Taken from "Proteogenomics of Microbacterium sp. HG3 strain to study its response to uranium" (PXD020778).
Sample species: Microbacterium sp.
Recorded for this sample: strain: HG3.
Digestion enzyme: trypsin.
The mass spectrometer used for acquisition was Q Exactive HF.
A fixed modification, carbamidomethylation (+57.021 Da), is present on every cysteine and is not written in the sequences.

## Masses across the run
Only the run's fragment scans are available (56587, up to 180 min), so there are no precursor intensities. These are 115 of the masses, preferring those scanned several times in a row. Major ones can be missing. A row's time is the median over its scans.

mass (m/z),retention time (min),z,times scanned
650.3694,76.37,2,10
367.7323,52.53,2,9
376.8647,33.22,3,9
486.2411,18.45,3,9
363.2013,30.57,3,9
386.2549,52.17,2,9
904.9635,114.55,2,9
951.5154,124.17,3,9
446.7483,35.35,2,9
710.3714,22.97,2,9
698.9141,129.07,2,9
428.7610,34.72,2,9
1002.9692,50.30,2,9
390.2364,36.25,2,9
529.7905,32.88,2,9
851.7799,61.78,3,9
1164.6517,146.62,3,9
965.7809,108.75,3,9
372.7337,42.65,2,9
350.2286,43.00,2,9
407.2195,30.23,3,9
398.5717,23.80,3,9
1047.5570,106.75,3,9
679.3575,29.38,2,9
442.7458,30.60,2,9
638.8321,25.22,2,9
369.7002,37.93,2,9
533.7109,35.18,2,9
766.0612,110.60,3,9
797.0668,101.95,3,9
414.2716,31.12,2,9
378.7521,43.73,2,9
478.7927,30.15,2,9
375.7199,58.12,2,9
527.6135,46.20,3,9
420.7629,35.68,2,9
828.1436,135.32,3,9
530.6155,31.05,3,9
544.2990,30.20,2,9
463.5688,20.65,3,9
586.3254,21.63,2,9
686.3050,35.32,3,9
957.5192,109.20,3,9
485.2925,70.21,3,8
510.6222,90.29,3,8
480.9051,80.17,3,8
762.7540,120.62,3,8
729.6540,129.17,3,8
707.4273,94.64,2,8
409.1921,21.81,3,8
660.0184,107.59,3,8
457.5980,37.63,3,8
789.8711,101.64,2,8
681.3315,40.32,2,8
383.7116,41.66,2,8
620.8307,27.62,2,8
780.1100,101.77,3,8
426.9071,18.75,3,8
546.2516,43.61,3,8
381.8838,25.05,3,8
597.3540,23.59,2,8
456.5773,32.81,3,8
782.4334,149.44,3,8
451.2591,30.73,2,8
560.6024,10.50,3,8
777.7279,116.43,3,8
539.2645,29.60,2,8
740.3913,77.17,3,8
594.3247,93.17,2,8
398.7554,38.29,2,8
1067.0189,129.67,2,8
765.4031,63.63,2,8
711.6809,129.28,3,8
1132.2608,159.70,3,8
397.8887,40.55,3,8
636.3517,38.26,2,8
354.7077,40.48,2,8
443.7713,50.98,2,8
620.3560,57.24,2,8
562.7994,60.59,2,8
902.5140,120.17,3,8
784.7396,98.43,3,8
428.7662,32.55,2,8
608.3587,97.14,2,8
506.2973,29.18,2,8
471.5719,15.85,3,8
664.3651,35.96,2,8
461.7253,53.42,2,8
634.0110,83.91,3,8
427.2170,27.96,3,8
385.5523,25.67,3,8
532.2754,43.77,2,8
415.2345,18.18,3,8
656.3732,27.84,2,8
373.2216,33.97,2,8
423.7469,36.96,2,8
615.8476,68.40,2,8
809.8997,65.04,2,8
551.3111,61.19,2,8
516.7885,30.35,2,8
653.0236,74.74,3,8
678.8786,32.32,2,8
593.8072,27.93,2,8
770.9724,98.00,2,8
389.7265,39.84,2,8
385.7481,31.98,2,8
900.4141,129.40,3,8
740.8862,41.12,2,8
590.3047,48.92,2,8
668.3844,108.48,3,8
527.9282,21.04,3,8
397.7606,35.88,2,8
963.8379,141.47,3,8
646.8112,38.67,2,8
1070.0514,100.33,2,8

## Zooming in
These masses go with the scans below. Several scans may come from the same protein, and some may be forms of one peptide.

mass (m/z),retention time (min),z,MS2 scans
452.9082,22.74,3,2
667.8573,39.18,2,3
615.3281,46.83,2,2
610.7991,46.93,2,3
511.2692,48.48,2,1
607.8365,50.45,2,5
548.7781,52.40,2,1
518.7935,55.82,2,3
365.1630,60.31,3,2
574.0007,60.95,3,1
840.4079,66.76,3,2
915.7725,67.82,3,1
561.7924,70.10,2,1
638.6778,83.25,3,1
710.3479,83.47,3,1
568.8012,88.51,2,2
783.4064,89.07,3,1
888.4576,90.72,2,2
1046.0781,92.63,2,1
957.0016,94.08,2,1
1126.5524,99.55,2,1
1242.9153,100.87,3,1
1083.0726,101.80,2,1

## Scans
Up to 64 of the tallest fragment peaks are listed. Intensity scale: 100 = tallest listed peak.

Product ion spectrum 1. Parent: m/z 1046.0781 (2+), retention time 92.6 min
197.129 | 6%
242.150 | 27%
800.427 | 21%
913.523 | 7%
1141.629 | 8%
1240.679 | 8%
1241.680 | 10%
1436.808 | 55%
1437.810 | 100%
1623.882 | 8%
Top hit: GALLNGEPVVVELPIANTER
Conf.: highly likely
Marked peaks: 1436.808 y13, 242.150 b3, 800.427 y7, 1241.680 y11 isotope, 1141.629 y10, 1240.679 y11, 913.523 y8, 197.129 int PV

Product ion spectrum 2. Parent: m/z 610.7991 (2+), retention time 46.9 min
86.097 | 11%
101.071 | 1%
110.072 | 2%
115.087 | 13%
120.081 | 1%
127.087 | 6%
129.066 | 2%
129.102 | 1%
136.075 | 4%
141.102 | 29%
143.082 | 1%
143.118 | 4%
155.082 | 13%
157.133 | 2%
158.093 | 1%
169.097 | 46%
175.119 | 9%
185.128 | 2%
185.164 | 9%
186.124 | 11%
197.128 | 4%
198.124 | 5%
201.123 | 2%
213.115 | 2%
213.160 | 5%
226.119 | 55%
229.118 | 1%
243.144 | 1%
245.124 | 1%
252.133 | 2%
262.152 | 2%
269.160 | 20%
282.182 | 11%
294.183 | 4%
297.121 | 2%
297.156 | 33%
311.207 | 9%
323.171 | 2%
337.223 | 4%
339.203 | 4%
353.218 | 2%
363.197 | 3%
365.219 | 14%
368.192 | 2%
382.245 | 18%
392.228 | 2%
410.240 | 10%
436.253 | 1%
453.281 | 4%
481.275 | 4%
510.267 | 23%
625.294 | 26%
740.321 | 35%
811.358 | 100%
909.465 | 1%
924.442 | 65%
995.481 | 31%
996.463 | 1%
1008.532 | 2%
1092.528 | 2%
Top hit: AGPALADDFTSR
Conf.: almost certain
Marked peaks: 811.358 y7, 924.442 y8, 226.119 b3, 169.097 int PA, 740.321 y6, 297.156 b4, 995.481 y9, 141.102 int PA-CO, 625.294 y5, 510.267 y4, 269.160 a4, 382.245 a5, 155.082 int GP, 86.097 imm L/I, 282.182 int PAL, 410.240 b5, 175.119 y1, 127.087 int GP-CO, 198.124 a3, 339.203 int GPAL, 453.281 a6, 481.275 b6, 363.197 y3, 157.133 int AL-CO, 185.128 int AL, 262.152 y2, 1092.528 y10, 129.066 b2, 392.228 b5-H2O, 353.218 int PALA, 101.071 a2, 245.124 y2-NH3, 158.093 y1-NH3, 120.081 imm F

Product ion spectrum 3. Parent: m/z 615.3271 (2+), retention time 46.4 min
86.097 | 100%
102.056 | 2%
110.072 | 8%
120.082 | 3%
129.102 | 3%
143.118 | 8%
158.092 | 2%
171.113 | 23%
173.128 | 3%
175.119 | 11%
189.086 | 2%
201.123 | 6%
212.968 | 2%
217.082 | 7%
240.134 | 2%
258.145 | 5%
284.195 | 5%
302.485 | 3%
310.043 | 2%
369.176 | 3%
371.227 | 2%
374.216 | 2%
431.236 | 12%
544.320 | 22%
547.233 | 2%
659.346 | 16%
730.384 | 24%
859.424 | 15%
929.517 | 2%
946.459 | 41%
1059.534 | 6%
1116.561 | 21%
Top hit: IGLSEADLGAQR
Conf.: almost certain
Marked peaks: 86.097 imm L/I, 946.459 y9, 730.384 y7, 171.113 b2, 544.320 y5, 1116.561 y11, 659.346 y6, 859.424 y8, 431.236 y4, 175.119 y1, 143.118 a2, 217.082 int SE, 1059.534 y10, 201.123 int LS, 284.195 b3, 258.145 int GLS, 173.128 int LS-CO, 374.216 y3, 102.056 imm E, 158.092 y1-NH3, 371.227 b4, 189.086 int SE-CO, 240.134 int GLS-H2O

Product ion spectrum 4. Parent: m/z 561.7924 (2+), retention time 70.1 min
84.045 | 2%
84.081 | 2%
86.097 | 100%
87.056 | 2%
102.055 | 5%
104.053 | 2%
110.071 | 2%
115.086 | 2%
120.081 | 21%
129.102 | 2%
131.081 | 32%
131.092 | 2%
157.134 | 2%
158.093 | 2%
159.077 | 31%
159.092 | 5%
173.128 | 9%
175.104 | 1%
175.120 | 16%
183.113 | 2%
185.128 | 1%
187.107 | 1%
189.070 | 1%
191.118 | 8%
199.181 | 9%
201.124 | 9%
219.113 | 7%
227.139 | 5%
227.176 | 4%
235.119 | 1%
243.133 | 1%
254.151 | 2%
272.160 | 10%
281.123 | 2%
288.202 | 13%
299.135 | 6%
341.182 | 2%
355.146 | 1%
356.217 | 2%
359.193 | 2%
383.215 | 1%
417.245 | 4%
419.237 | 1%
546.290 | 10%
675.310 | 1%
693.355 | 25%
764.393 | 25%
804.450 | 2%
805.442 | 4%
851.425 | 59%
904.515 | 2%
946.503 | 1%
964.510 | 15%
Top hit: SALSAFEELR
Conf.: almost certain
Marked peaks: 86.097 imm L/I, 851.425 y7, 131.081 a2, 159.077 b2, 764.393 y6, 693.355 y5, 120.081 imm F, 175.120 y1, 964.510 y8, 288.202 y2, 546.290 y4, 272.160 b3, 201.124 int LS, 173.128 int LS-CO, 191.118 int AF-CO, 219.113 int AF, 102.055 imm E, 417.245 y3, 254.151 b3-H2O, 157.134 int AL-CO, 183.113 int LS-H2O, 341.182 b4-H2O, 84.045 imm E-H2O, 359.193 b4, 158.093 y1-NH3, 243.133 int EL, 946.503 y8-H2O, 185.128 int AL

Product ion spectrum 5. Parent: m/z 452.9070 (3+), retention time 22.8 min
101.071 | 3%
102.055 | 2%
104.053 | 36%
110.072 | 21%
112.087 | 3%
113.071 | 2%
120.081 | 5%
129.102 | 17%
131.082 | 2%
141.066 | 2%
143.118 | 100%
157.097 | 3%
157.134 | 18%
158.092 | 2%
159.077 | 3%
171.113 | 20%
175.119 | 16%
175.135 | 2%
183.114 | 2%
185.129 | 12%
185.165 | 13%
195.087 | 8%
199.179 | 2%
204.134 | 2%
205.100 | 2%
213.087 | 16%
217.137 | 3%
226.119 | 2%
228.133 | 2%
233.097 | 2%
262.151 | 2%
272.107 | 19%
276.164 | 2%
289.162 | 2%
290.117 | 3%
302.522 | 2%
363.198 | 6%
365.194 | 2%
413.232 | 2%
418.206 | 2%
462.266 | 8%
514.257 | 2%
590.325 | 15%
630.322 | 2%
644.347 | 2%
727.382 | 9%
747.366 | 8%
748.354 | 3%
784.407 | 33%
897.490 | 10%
Top hit: AVGTMLGHQVTSR
Conf.: almost certain
Marked peaks: 143.118 a2, 104.053 imm M, 784.407 y7, 110.072 imm H, 171.113 b2, 272.107 int GTM-H2O, 129.102 int VG-CO, 175.119 y1, 590.325 y5, 897.490 y8, 727.382 y6, 195.087 int GH, 462.266 y4, 363.198 y3, 290.117 int GTM, 101.071 imm Q, 157.097 int VG, 112.087 imm R-NH3, 159.077 int GT, 205.100 int TM-CO, 141.066 int GT-H2O, 365.194 int HQV, 233.097 int TM, 158.092 y1-NH3, 630.322 b7, 262.151 y2, 228.133 b3, 131.082 int GT-CO

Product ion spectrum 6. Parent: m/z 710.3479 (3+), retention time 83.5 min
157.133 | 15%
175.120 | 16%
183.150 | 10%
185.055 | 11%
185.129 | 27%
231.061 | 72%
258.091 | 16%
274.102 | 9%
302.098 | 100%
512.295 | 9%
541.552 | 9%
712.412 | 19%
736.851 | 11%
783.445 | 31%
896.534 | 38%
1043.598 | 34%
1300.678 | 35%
Top hit: DDAVALEDPCFLASIHTVR
Conf.: almost certain
Marked peaks: 302.098 b3, 231.061 b2, 896.534 y8, 1300.678 y11, 1043.598 y9, 783.445 y7, 185.129 int AL, 712.412 y6, 175.120 y1, 258.091 int PC, 157.133 int AL-CO, 512.295 y4, 274.102 a3

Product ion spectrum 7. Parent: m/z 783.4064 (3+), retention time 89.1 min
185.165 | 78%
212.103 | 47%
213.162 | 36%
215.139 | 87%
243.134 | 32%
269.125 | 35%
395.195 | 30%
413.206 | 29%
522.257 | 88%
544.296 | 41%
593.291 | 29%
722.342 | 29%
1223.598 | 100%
Top hit: EISTIIVPNGTPGFTVEAPYDK
Conf.: highly likely
Marked peaks: 1223.598 y11, 522.257 y4, 215.139 a2, 185.165 int IV-CO, 212.103 int PN, 544.296 b5, 213.162 int IV, 269.125 int PNG, 243.134 b2, 593.291 y5, 722.342 y6, 413.206 b4-H2O

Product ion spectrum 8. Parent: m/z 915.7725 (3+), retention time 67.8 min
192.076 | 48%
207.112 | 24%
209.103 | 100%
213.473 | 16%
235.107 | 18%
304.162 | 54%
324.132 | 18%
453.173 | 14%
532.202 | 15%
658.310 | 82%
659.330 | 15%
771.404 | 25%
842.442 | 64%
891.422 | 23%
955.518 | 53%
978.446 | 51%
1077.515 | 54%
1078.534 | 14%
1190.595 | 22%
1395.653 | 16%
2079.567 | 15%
Top hit: WTDLDGWHRLDEHEIALGAPEER
Conf.: highly likely
Marked peaks: 658.310 y6, 842.442 y8, 304.162 y2, 955.518 y9, 771.404 y7, 1395.653 b11

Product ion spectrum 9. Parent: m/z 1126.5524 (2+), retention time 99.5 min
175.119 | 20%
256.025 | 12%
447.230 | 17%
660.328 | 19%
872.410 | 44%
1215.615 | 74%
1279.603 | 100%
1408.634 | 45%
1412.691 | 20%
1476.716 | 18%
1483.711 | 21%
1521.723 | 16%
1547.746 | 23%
Top hit: GMVTTLQLEPFYPDLQDER
Conf.: highly likely
Marked peaks: 1279.603 y10, 1408.634 y11, 872.410 y7, 175.119 y1, 660.328 y5, 1521.723 y12

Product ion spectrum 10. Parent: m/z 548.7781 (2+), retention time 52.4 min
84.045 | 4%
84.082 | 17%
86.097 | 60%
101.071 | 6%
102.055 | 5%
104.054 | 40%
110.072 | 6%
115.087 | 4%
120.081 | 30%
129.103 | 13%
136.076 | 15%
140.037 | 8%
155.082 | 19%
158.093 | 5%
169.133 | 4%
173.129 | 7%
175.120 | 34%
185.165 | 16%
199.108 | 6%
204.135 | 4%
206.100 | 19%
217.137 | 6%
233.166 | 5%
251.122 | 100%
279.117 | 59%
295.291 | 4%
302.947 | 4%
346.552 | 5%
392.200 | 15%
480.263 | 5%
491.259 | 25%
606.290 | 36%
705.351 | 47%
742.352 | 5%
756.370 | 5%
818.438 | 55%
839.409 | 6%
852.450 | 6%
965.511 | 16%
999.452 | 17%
Top hit: MFLVDTSQR
Conf.: almost certain
Marked peaks: 251.122 a2, 86.097 imm L/I, 279.117 b2, 818.438 y7, 705.351 y6, 104.054 imm M, 606.290 b5, 175.120 y1, 120.081 imm F, 491.259 b4, 965.511 y8, 392.200 b3, 101.071 imm Q, 158.093 y1-NH3, 84.045 imm Q-NH3

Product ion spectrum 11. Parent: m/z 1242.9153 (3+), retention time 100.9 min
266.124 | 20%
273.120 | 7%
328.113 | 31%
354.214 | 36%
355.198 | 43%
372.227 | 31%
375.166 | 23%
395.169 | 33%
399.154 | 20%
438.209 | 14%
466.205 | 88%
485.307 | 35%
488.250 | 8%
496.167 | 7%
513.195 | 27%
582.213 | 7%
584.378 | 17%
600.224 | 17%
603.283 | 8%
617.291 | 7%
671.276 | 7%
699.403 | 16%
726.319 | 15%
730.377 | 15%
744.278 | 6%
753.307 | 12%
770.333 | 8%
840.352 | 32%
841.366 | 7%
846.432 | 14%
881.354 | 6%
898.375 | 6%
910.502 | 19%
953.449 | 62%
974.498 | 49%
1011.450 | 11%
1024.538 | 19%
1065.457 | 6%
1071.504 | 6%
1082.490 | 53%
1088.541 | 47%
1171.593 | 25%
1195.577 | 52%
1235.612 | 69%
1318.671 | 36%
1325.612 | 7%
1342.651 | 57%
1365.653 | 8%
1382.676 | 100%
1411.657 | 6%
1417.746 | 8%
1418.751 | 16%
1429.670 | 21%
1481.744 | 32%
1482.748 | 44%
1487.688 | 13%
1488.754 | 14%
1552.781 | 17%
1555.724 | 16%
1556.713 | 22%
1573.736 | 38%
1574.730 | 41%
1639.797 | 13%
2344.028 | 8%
Top hit: unknown
Part of the spectrum fits: AGHEAPYNIELFSGSPDDANSAVFFNGAM[Oxidation]DVLQPK [z=3] - 266.124 b3, 372.227 y3, 395.169 b4, 466.205 b5, 485.307 y4, 584.378 y5, 699.403 y6, 726.319 b7, 953.449 b9, 974.498 y9, 1082.490 b10, 1088.541 y10, 1195.577 b11, 1235.612 y11, 1342.651 b12, 1382.676 y12, 1429.670 b13, 1481.744 y13, 1552.781 y14, 1573.736 b15

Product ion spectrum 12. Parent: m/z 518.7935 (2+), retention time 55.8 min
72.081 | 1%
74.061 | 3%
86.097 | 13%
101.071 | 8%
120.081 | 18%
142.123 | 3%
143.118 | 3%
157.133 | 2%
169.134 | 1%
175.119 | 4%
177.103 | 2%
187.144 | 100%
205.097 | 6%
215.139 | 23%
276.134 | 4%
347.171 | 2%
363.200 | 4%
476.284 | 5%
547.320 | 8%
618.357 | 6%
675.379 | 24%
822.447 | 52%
Top hit: TIFGAALSTR
Conf.: almost certain
Marked peaks: 187.144 a2, 822.447 y8, 675.379 y7, 215.139 b2, 120.081 imm F, 86.097 imm L/I, 547.320 y5, 205.097 int FG, 618.357 y6, 476.284 y4, 363.200 y3, 175.119 y1, 276.134 int FGA, 74.061 a1, 177.103 int FG-CO, 347.171 int FGAA

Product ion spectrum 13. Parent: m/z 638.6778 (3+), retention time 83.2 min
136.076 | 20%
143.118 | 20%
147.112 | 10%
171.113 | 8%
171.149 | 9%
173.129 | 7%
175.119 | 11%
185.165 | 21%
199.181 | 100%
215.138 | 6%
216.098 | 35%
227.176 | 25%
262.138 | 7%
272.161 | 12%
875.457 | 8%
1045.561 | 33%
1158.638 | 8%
Top hit: LLEGLDDIGLTLRNEDK
Conf.: highly likely
Marked peaks: 199.181 a2, 1045.561 y9, 227.176 b2, 143.118 int GL-CO, 272.161 int GLT, 147.112 y1, 171.113 int GL, 875.457 y7, 1158.638 y10, 262.138 y2, 215.138 int LT

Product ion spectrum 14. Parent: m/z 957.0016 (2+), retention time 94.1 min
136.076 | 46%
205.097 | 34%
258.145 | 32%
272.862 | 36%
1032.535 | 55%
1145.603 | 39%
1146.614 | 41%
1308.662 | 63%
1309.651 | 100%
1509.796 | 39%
Top hit: FGVTSLYLTEADDIQIK
Conf.: highly likely
Marked peaks: 1308.662 y11, 1032.535 y9, 136.076 imm Y, 1146.614 y10 isotope, 1145.603 y10, 205.097 b2, 258.145 int GVT

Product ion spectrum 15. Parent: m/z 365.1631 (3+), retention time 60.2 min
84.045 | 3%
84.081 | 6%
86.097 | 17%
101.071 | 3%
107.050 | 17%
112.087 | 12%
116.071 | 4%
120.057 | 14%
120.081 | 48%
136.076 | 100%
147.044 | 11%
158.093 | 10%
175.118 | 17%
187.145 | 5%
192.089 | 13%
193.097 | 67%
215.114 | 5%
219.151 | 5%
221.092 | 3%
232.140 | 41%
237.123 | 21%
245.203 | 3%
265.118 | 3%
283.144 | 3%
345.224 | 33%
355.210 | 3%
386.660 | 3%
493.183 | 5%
Top hit: not identified

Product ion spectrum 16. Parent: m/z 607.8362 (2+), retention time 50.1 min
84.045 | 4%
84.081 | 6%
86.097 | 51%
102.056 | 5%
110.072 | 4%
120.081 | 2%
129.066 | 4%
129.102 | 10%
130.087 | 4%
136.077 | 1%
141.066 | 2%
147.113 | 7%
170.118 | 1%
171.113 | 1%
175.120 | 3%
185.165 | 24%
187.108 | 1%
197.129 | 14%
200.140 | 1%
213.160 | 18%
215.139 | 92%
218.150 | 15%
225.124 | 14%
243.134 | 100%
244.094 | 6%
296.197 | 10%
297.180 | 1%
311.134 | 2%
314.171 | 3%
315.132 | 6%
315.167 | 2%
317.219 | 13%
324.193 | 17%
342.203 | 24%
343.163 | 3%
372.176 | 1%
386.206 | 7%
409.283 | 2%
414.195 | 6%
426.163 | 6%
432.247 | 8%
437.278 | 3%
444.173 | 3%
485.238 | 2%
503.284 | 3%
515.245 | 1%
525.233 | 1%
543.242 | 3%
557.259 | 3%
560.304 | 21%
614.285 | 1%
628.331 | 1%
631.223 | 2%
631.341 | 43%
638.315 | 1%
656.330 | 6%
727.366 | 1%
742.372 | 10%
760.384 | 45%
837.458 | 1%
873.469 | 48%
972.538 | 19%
Top hit: ELVLEAGADVAK
Conf.: almost certain
Marked peaks: 243.134 b2, 215.139 a2, 86.097 imm L/I, 873.469 y9, 760.384 y8, 631.341 y7, 185.165 int LV-CO, 342.203 b3, 560.304 y6, 972.538 y10, 213.160 int LV, 324.193 b3-H2O, 218.150 y2, 225.124 b2-H2O, 317.219 y3, 742.372 y8-H2O, 129.102 y1-H2O, 432.247 y4, 147.113 y1, 315.132 int AGAD, 84.081 imm K-NH3, 244.094 int GAD, 102.056 a1, 130.087 y1-NH3, 84.045 imm E-H2O, 129.066 int AG, 343.163 int GADV, 437.278 b4-H2O, 503.284 y5, 314.171 int LEA, 171.113 int VA, 200.140 y2-H2O

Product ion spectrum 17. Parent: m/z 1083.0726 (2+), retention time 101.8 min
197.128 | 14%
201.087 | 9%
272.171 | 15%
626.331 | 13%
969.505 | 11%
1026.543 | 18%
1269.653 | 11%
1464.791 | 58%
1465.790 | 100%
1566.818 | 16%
Top hit: AEGLDLTPVLEGPVFPAGEPR picked at isotope +1
Conf.: highly likely
Marked peaks: 1465.790 y14 isotope, 1464.791 y14, 1026.543 y10, 272.171 y2, 197.128 int PV, 626.331 y6, 969.505 y9, 201.087 b2

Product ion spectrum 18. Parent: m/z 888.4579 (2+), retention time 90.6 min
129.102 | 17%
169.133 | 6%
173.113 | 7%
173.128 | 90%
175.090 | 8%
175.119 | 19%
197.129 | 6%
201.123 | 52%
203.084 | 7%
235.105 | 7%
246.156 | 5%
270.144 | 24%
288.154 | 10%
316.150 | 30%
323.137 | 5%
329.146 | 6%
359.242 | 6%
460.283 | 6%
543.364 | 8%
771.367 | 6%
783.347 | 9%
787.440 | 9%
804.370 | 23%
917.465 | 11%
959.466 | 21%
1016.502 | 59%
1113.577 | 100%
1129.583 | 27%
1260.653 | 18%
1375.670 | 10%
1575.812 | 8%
Top hit: TVSLDFPVIDNDELAK
Conf.: almost certain
Marked peaks: 1113.577 y10, 173.128 a2, 201.123 b2, 316.150 int SLD, 270.144 b3-H2O, 804.370 y7, 1260.653 y11, 129.102 y1-H2O, 917.465 y8, 288.154 b3, 1375.670 y12, 1575.812 y14, 460.283 y4, 169.133 int PV-CO, 197.129 int PV
Likely co-fragmented peptide: AMADAAAQEQTGMSAVLGGDEDALLAR [z=3] - 175.119 y1, 203.084 b2, 246.156 y2, 359.242 y3, 543.364 y5, 1016.502 y10, 1129.583 y11

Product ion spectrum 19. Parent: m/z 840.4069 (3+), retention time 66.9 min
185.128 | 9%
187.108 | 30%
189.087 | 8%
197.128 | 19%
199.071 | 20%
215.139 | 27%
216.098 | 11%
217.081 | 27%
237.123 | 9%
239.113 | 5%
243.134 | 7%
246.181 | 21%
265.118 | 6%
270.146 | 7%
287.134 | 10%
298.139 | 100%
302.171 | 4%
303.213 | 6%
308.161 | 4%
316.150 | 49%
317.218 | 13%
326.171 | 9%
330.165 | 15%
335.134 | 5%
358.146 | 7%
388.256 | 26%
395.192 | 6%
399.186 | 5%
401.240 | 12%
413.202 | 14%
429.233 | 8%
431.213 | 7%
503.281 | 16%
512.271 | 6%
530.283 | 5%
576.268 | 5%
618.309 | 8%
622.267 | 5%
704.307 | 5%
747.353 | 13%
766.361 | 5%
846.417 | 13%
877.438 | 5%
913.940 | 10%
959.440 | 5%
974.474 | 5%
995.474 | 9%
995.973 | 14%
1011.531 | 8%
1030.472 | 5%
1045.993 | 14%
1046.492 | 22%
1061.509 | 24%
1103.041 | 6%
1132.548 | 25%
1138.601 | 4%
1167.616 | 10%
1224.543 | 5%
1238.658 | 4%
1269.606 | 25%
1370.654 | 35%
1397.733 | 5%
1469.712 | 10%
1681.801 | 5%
Top hit: VSEITYGNWVTHASQVEDDAAVK
Conf.: almost certain
Marked peaks: 298.139 b3-H2O, 316.150 b3, 1370.654 y13, 187.108 b2, 217.081 int SE, 215.139 int IT, 388.256 y4, 1132.548 y11, 1269.606 y12, 1061.509 y10, 1046.492 y19++ isotope, 246.181 y2, 199.071 int SE-H2O, 197.128 int IT-H2O, 503.281 y5, 330.165 int SEI, 1045.993 y19++, 995.973 y18++ isotope, 317.218 y3, 747.353 y7, 846.417 y8, 401.240 a4, 216.098 int SQ, 1469.712 y14, 913.940 y17++, 287.134 int ASQ, 237.123 int TY-CO, 995.474 y18++, 429.233 b4, 618.309 y6, 189.087 int SE-CO, 243.134 int EI, 431.213 int SEIT, 265.118 int TY, 512.271 b5-H2O, 530.283 b5, 974.474 y9, 335.134 int YGN, 239.113 int TH

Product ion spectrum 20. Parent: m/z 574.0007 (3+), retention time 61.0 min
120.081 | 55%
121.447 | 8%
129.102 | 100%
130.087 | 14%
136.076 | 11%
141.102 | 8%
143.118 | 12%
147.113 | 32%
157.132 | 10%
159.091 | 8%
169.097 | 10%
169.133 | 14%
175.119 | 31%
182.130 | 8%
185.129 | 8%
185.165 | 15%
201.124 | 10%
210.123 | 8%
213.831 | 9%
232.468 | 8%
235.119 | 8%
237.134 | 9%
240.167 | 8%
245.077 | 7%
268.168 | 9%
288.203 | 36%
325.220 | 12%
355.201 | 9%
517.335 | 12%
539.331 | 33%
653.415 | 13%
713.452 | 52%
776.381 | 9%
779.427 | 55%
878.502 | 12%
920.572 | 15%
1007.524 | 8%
Top hit: KPVPLDEVEPVSAIVK
Conf.: highly likely
Marked peaks: 129.102 y1-H2O, 779.427 b7, 713.452 y7, 147.113 y1, 130.087 y1-NH3, 878.502 b8, 517.335 y5, 325.220 b3, 1007.524 b9

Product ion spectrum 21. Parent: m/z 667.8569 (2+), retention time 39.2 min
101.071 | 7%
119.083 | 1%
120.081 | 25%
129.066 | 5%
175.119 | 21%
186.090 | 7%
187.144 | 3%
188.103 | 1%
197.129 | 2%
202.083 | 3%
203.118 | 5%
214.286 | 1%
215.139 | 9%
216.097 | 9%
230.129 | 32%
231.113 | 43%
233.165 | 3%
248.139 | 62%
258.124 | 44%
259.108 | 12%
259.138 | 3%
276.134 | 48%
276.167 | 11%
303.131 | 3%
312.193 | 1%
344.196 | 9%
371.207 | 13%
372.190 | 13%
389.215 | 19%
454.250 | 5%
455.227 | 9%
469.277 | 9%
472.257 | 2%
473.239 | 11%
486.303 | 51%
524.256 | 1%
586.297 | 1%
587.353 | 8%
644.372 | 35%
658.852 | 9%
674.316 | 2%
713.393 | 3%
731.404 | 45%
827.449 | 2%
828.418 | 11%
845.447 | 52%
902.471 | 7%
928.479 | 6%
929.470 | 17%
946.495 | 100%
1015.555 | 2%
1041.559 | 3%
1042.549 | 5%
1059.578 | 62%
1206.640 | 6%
Top hit: QFITNSGTPITR
Conf.: almost certain
Marked peaks: 946.495 y9, 1059.578 y10, 248.139 a2, 845.447 y8, 486.303 y4, 276.134 b2, 731.404 y7, 258.124 b2-H2O, 644.372 y6, 120.081 imm F, 175.119 y1, 389.215 b3, 929.470 y9-NH3, 372.190 b3-NH3, 371.207 b3-H2O, 259.108 b2-NH3, 828.418 y8-NH3, 276.167 y2, 473.239 b4-NH3, 215.139 int IT, 216.097 int TN, 469.277 y4-NH3, 658.852 prec-H2O++, 587.353 y5, 101.071 a1, 1206.640 y11, 928.479 y9-H2O, 1042.549 y10-NH3, 259.138 y2-NH3, 187.144 int IT-CO, 202.083 int NS, 1041.559 y10-H2O, 303.131 int TNS, 713.393 y7-H2O, 197.129 int IT-H2O, 674.316 b6-NH3, 472.257 b4-H2O, 586.297 b5-H2O, 188.103 int TN-CO, 312.193 int TPI

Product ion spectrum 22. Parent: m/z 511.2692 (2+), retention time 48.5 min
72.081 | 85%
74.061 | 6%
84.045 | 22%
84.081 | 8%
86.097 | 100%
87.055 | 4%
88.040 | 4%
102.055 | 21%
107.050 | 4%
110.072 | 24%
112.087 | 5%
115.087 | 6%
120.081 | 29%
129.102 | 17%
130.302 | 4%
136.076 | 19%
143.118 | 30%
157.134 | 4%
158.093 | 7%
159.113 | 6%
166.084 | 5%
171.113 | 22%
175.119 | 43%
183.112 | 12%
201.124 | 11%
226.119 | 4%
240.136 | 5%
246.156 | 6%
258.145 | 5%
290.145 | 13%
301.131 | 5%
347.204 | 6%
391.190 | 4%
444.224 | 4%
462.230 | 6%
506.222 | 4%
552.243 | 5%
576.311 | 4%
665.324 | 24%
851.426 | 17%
Top hit: VASVLFDDR
Conf.: almost certain
Marked peaks: 86.097 imm L/I, 72.081 imm V, 175.119 y1, 143.118 a2, 120.081 imm F, 665.324 y5, 171.113 b2, 851.426 y7, 290.145 y2, 158.093 y1-NH3, 240.136 b3-H2O, 258.145 b3, 112.087 imm R-NH3, 552.243 y4, 88.040 imm D

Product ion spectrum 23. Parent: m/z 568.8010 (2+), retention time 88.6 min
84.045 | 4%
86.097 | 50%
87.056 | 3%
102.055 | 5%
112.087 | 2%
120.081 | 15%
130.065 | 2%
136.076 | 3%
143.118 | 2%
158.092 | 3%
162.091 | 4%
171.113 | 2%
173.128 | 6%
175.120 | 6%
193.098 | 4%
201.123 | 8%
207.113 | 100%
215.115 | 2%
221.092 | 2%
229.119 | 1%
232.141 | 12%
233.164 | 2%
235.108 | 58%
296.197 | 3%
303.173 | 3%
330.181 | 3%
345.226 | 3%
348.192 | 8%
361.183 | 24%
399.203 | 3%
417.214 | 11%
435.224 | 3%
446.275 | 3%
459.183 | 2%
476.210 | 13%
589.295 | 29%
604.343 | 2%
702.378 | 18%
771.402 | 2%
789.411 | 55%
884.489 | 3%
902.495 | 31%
Top hit: SFLSILDEGR
Conf.: almost certain
Marked peaks: 207.113 a2, 235.108 b2, 789.411 y7, 86.097 imm L/I, 902.495 y8, 589.295 y5, 361.183 y3, 702.378 y6, 120.081 imm F, 476.210 y4, 232.141 y2, 417.214 b4-H2O, 201.123 int LS, 348.192 b3, 175.120 y1, 173.128 int LS-CO, 102.055 imm E, 84.045 imm E-H2O, 158.092 y1-NH3, 330.181 b3-H2O, 884.489 y8-H2O, 435.224 b4, 112.087 imm R-NH3, 215.115 y2-NH3, 771.402 y7-H2O, 459.183 y4-NH3, 229.119 int LD

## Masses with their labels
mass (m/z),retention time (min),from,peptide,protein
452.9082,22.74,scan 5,AVGTMLGHQVTSR,Glutamate synthase (A0A4Y4B5C8)
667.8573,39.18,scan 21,QFITNSGTPITR,Acyl-CoA dehydrogenase family protein (A0AAJ5VE78)
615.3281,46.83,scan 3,IGLSEADLGAQR,-
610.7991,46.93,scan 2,AGPALADDFTSR,-
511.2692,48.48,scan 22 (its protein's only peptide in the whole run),VASVLFDDR,LacI family transcriptional regulator (A0ACD4B4K3) (rests on one peptide)
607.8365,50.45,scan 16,ELVLEAGADVAK,-
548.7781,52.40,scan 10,MFLVDTSQR,Glutamate synthase (A0A4Y4B5C8)
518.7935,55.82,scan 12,TIFGAALSTR,Acyl-CoA dehydrogenase family protein (A0AAJ5VE78)
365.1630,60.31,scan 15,unknown,-
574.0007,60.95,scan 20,KPVPLDEVEPVSAIVK,Glutamate synthase (A0A4Y4B5C8)
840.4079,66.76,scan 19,VSEITYGNWVTHASQVEDDAAVK,-
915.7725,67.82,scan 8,WTDLDGWHRLDEHEIALGAPEER,-
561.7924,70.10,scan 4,SALSAFEELR,-
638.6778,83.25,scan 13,LLEGLDDIGLTLRNEDK,leuD
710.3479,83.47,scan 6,DDAVALEDPCFLASIHTVR,Aminotransferase class I/II-fold pyridoxal phosphate-dependent enzyme (A0AAD3X787)
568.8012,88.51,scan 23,SFLSILDEGR,Acyl-CoA dehydrogenase family protein (A0AAJ5VE78)
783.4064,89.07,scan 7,EISTIIVPNGTPGFTVEAPYDK,Acyl-CoA dehydrogenase family protein (A0AAJ5VE78)
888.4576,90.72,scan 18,TVSLDFPVIDNDELAK,Glutamate synthase (A0A4Y4B5C8)
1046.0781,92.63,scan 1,GALLNGEPVVVELPIANTER,Glutamate synthase (A0A4Y4B5C8)
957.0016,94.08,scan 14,FGVTSLYLTEADDIQIK,Glutamate synthase (A0A4Y4B5C8)
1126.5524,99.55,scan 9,GMVTTLQLEPFYPDLQDER,Glutamate synthase (A0A4Y4B5C8)
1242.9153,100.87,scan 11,unknown,-
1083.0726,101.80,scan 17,AEGLDLTPVLEGPVFPAGEPR picked at isotope +1,Glutamate synthase (A0A4Y4B5C8)

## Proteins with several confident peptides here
- Scans 1, 5, 9, 10, 14, 17, 18 and 20: 8 peptides of Glutamate synthase (MLI01_18760, A0A4Y4B5C8, Microbacterium maritypicum). These scans cover residues 206-224, 414-422, 562-577, 868-883, 943-959, 1207-1227 and 1251-1283 of its 1525 residues.
- Scans 7, 12, 21 and 23: 4 peptides of Acyl-CoA dehydrogenase family protein (PWF71_08530, A0AAJ5VE78, Microbacterium maritypicum). These scans cover residues 154-165, 181-202, 235-244 and 270-279 of its 382 residues.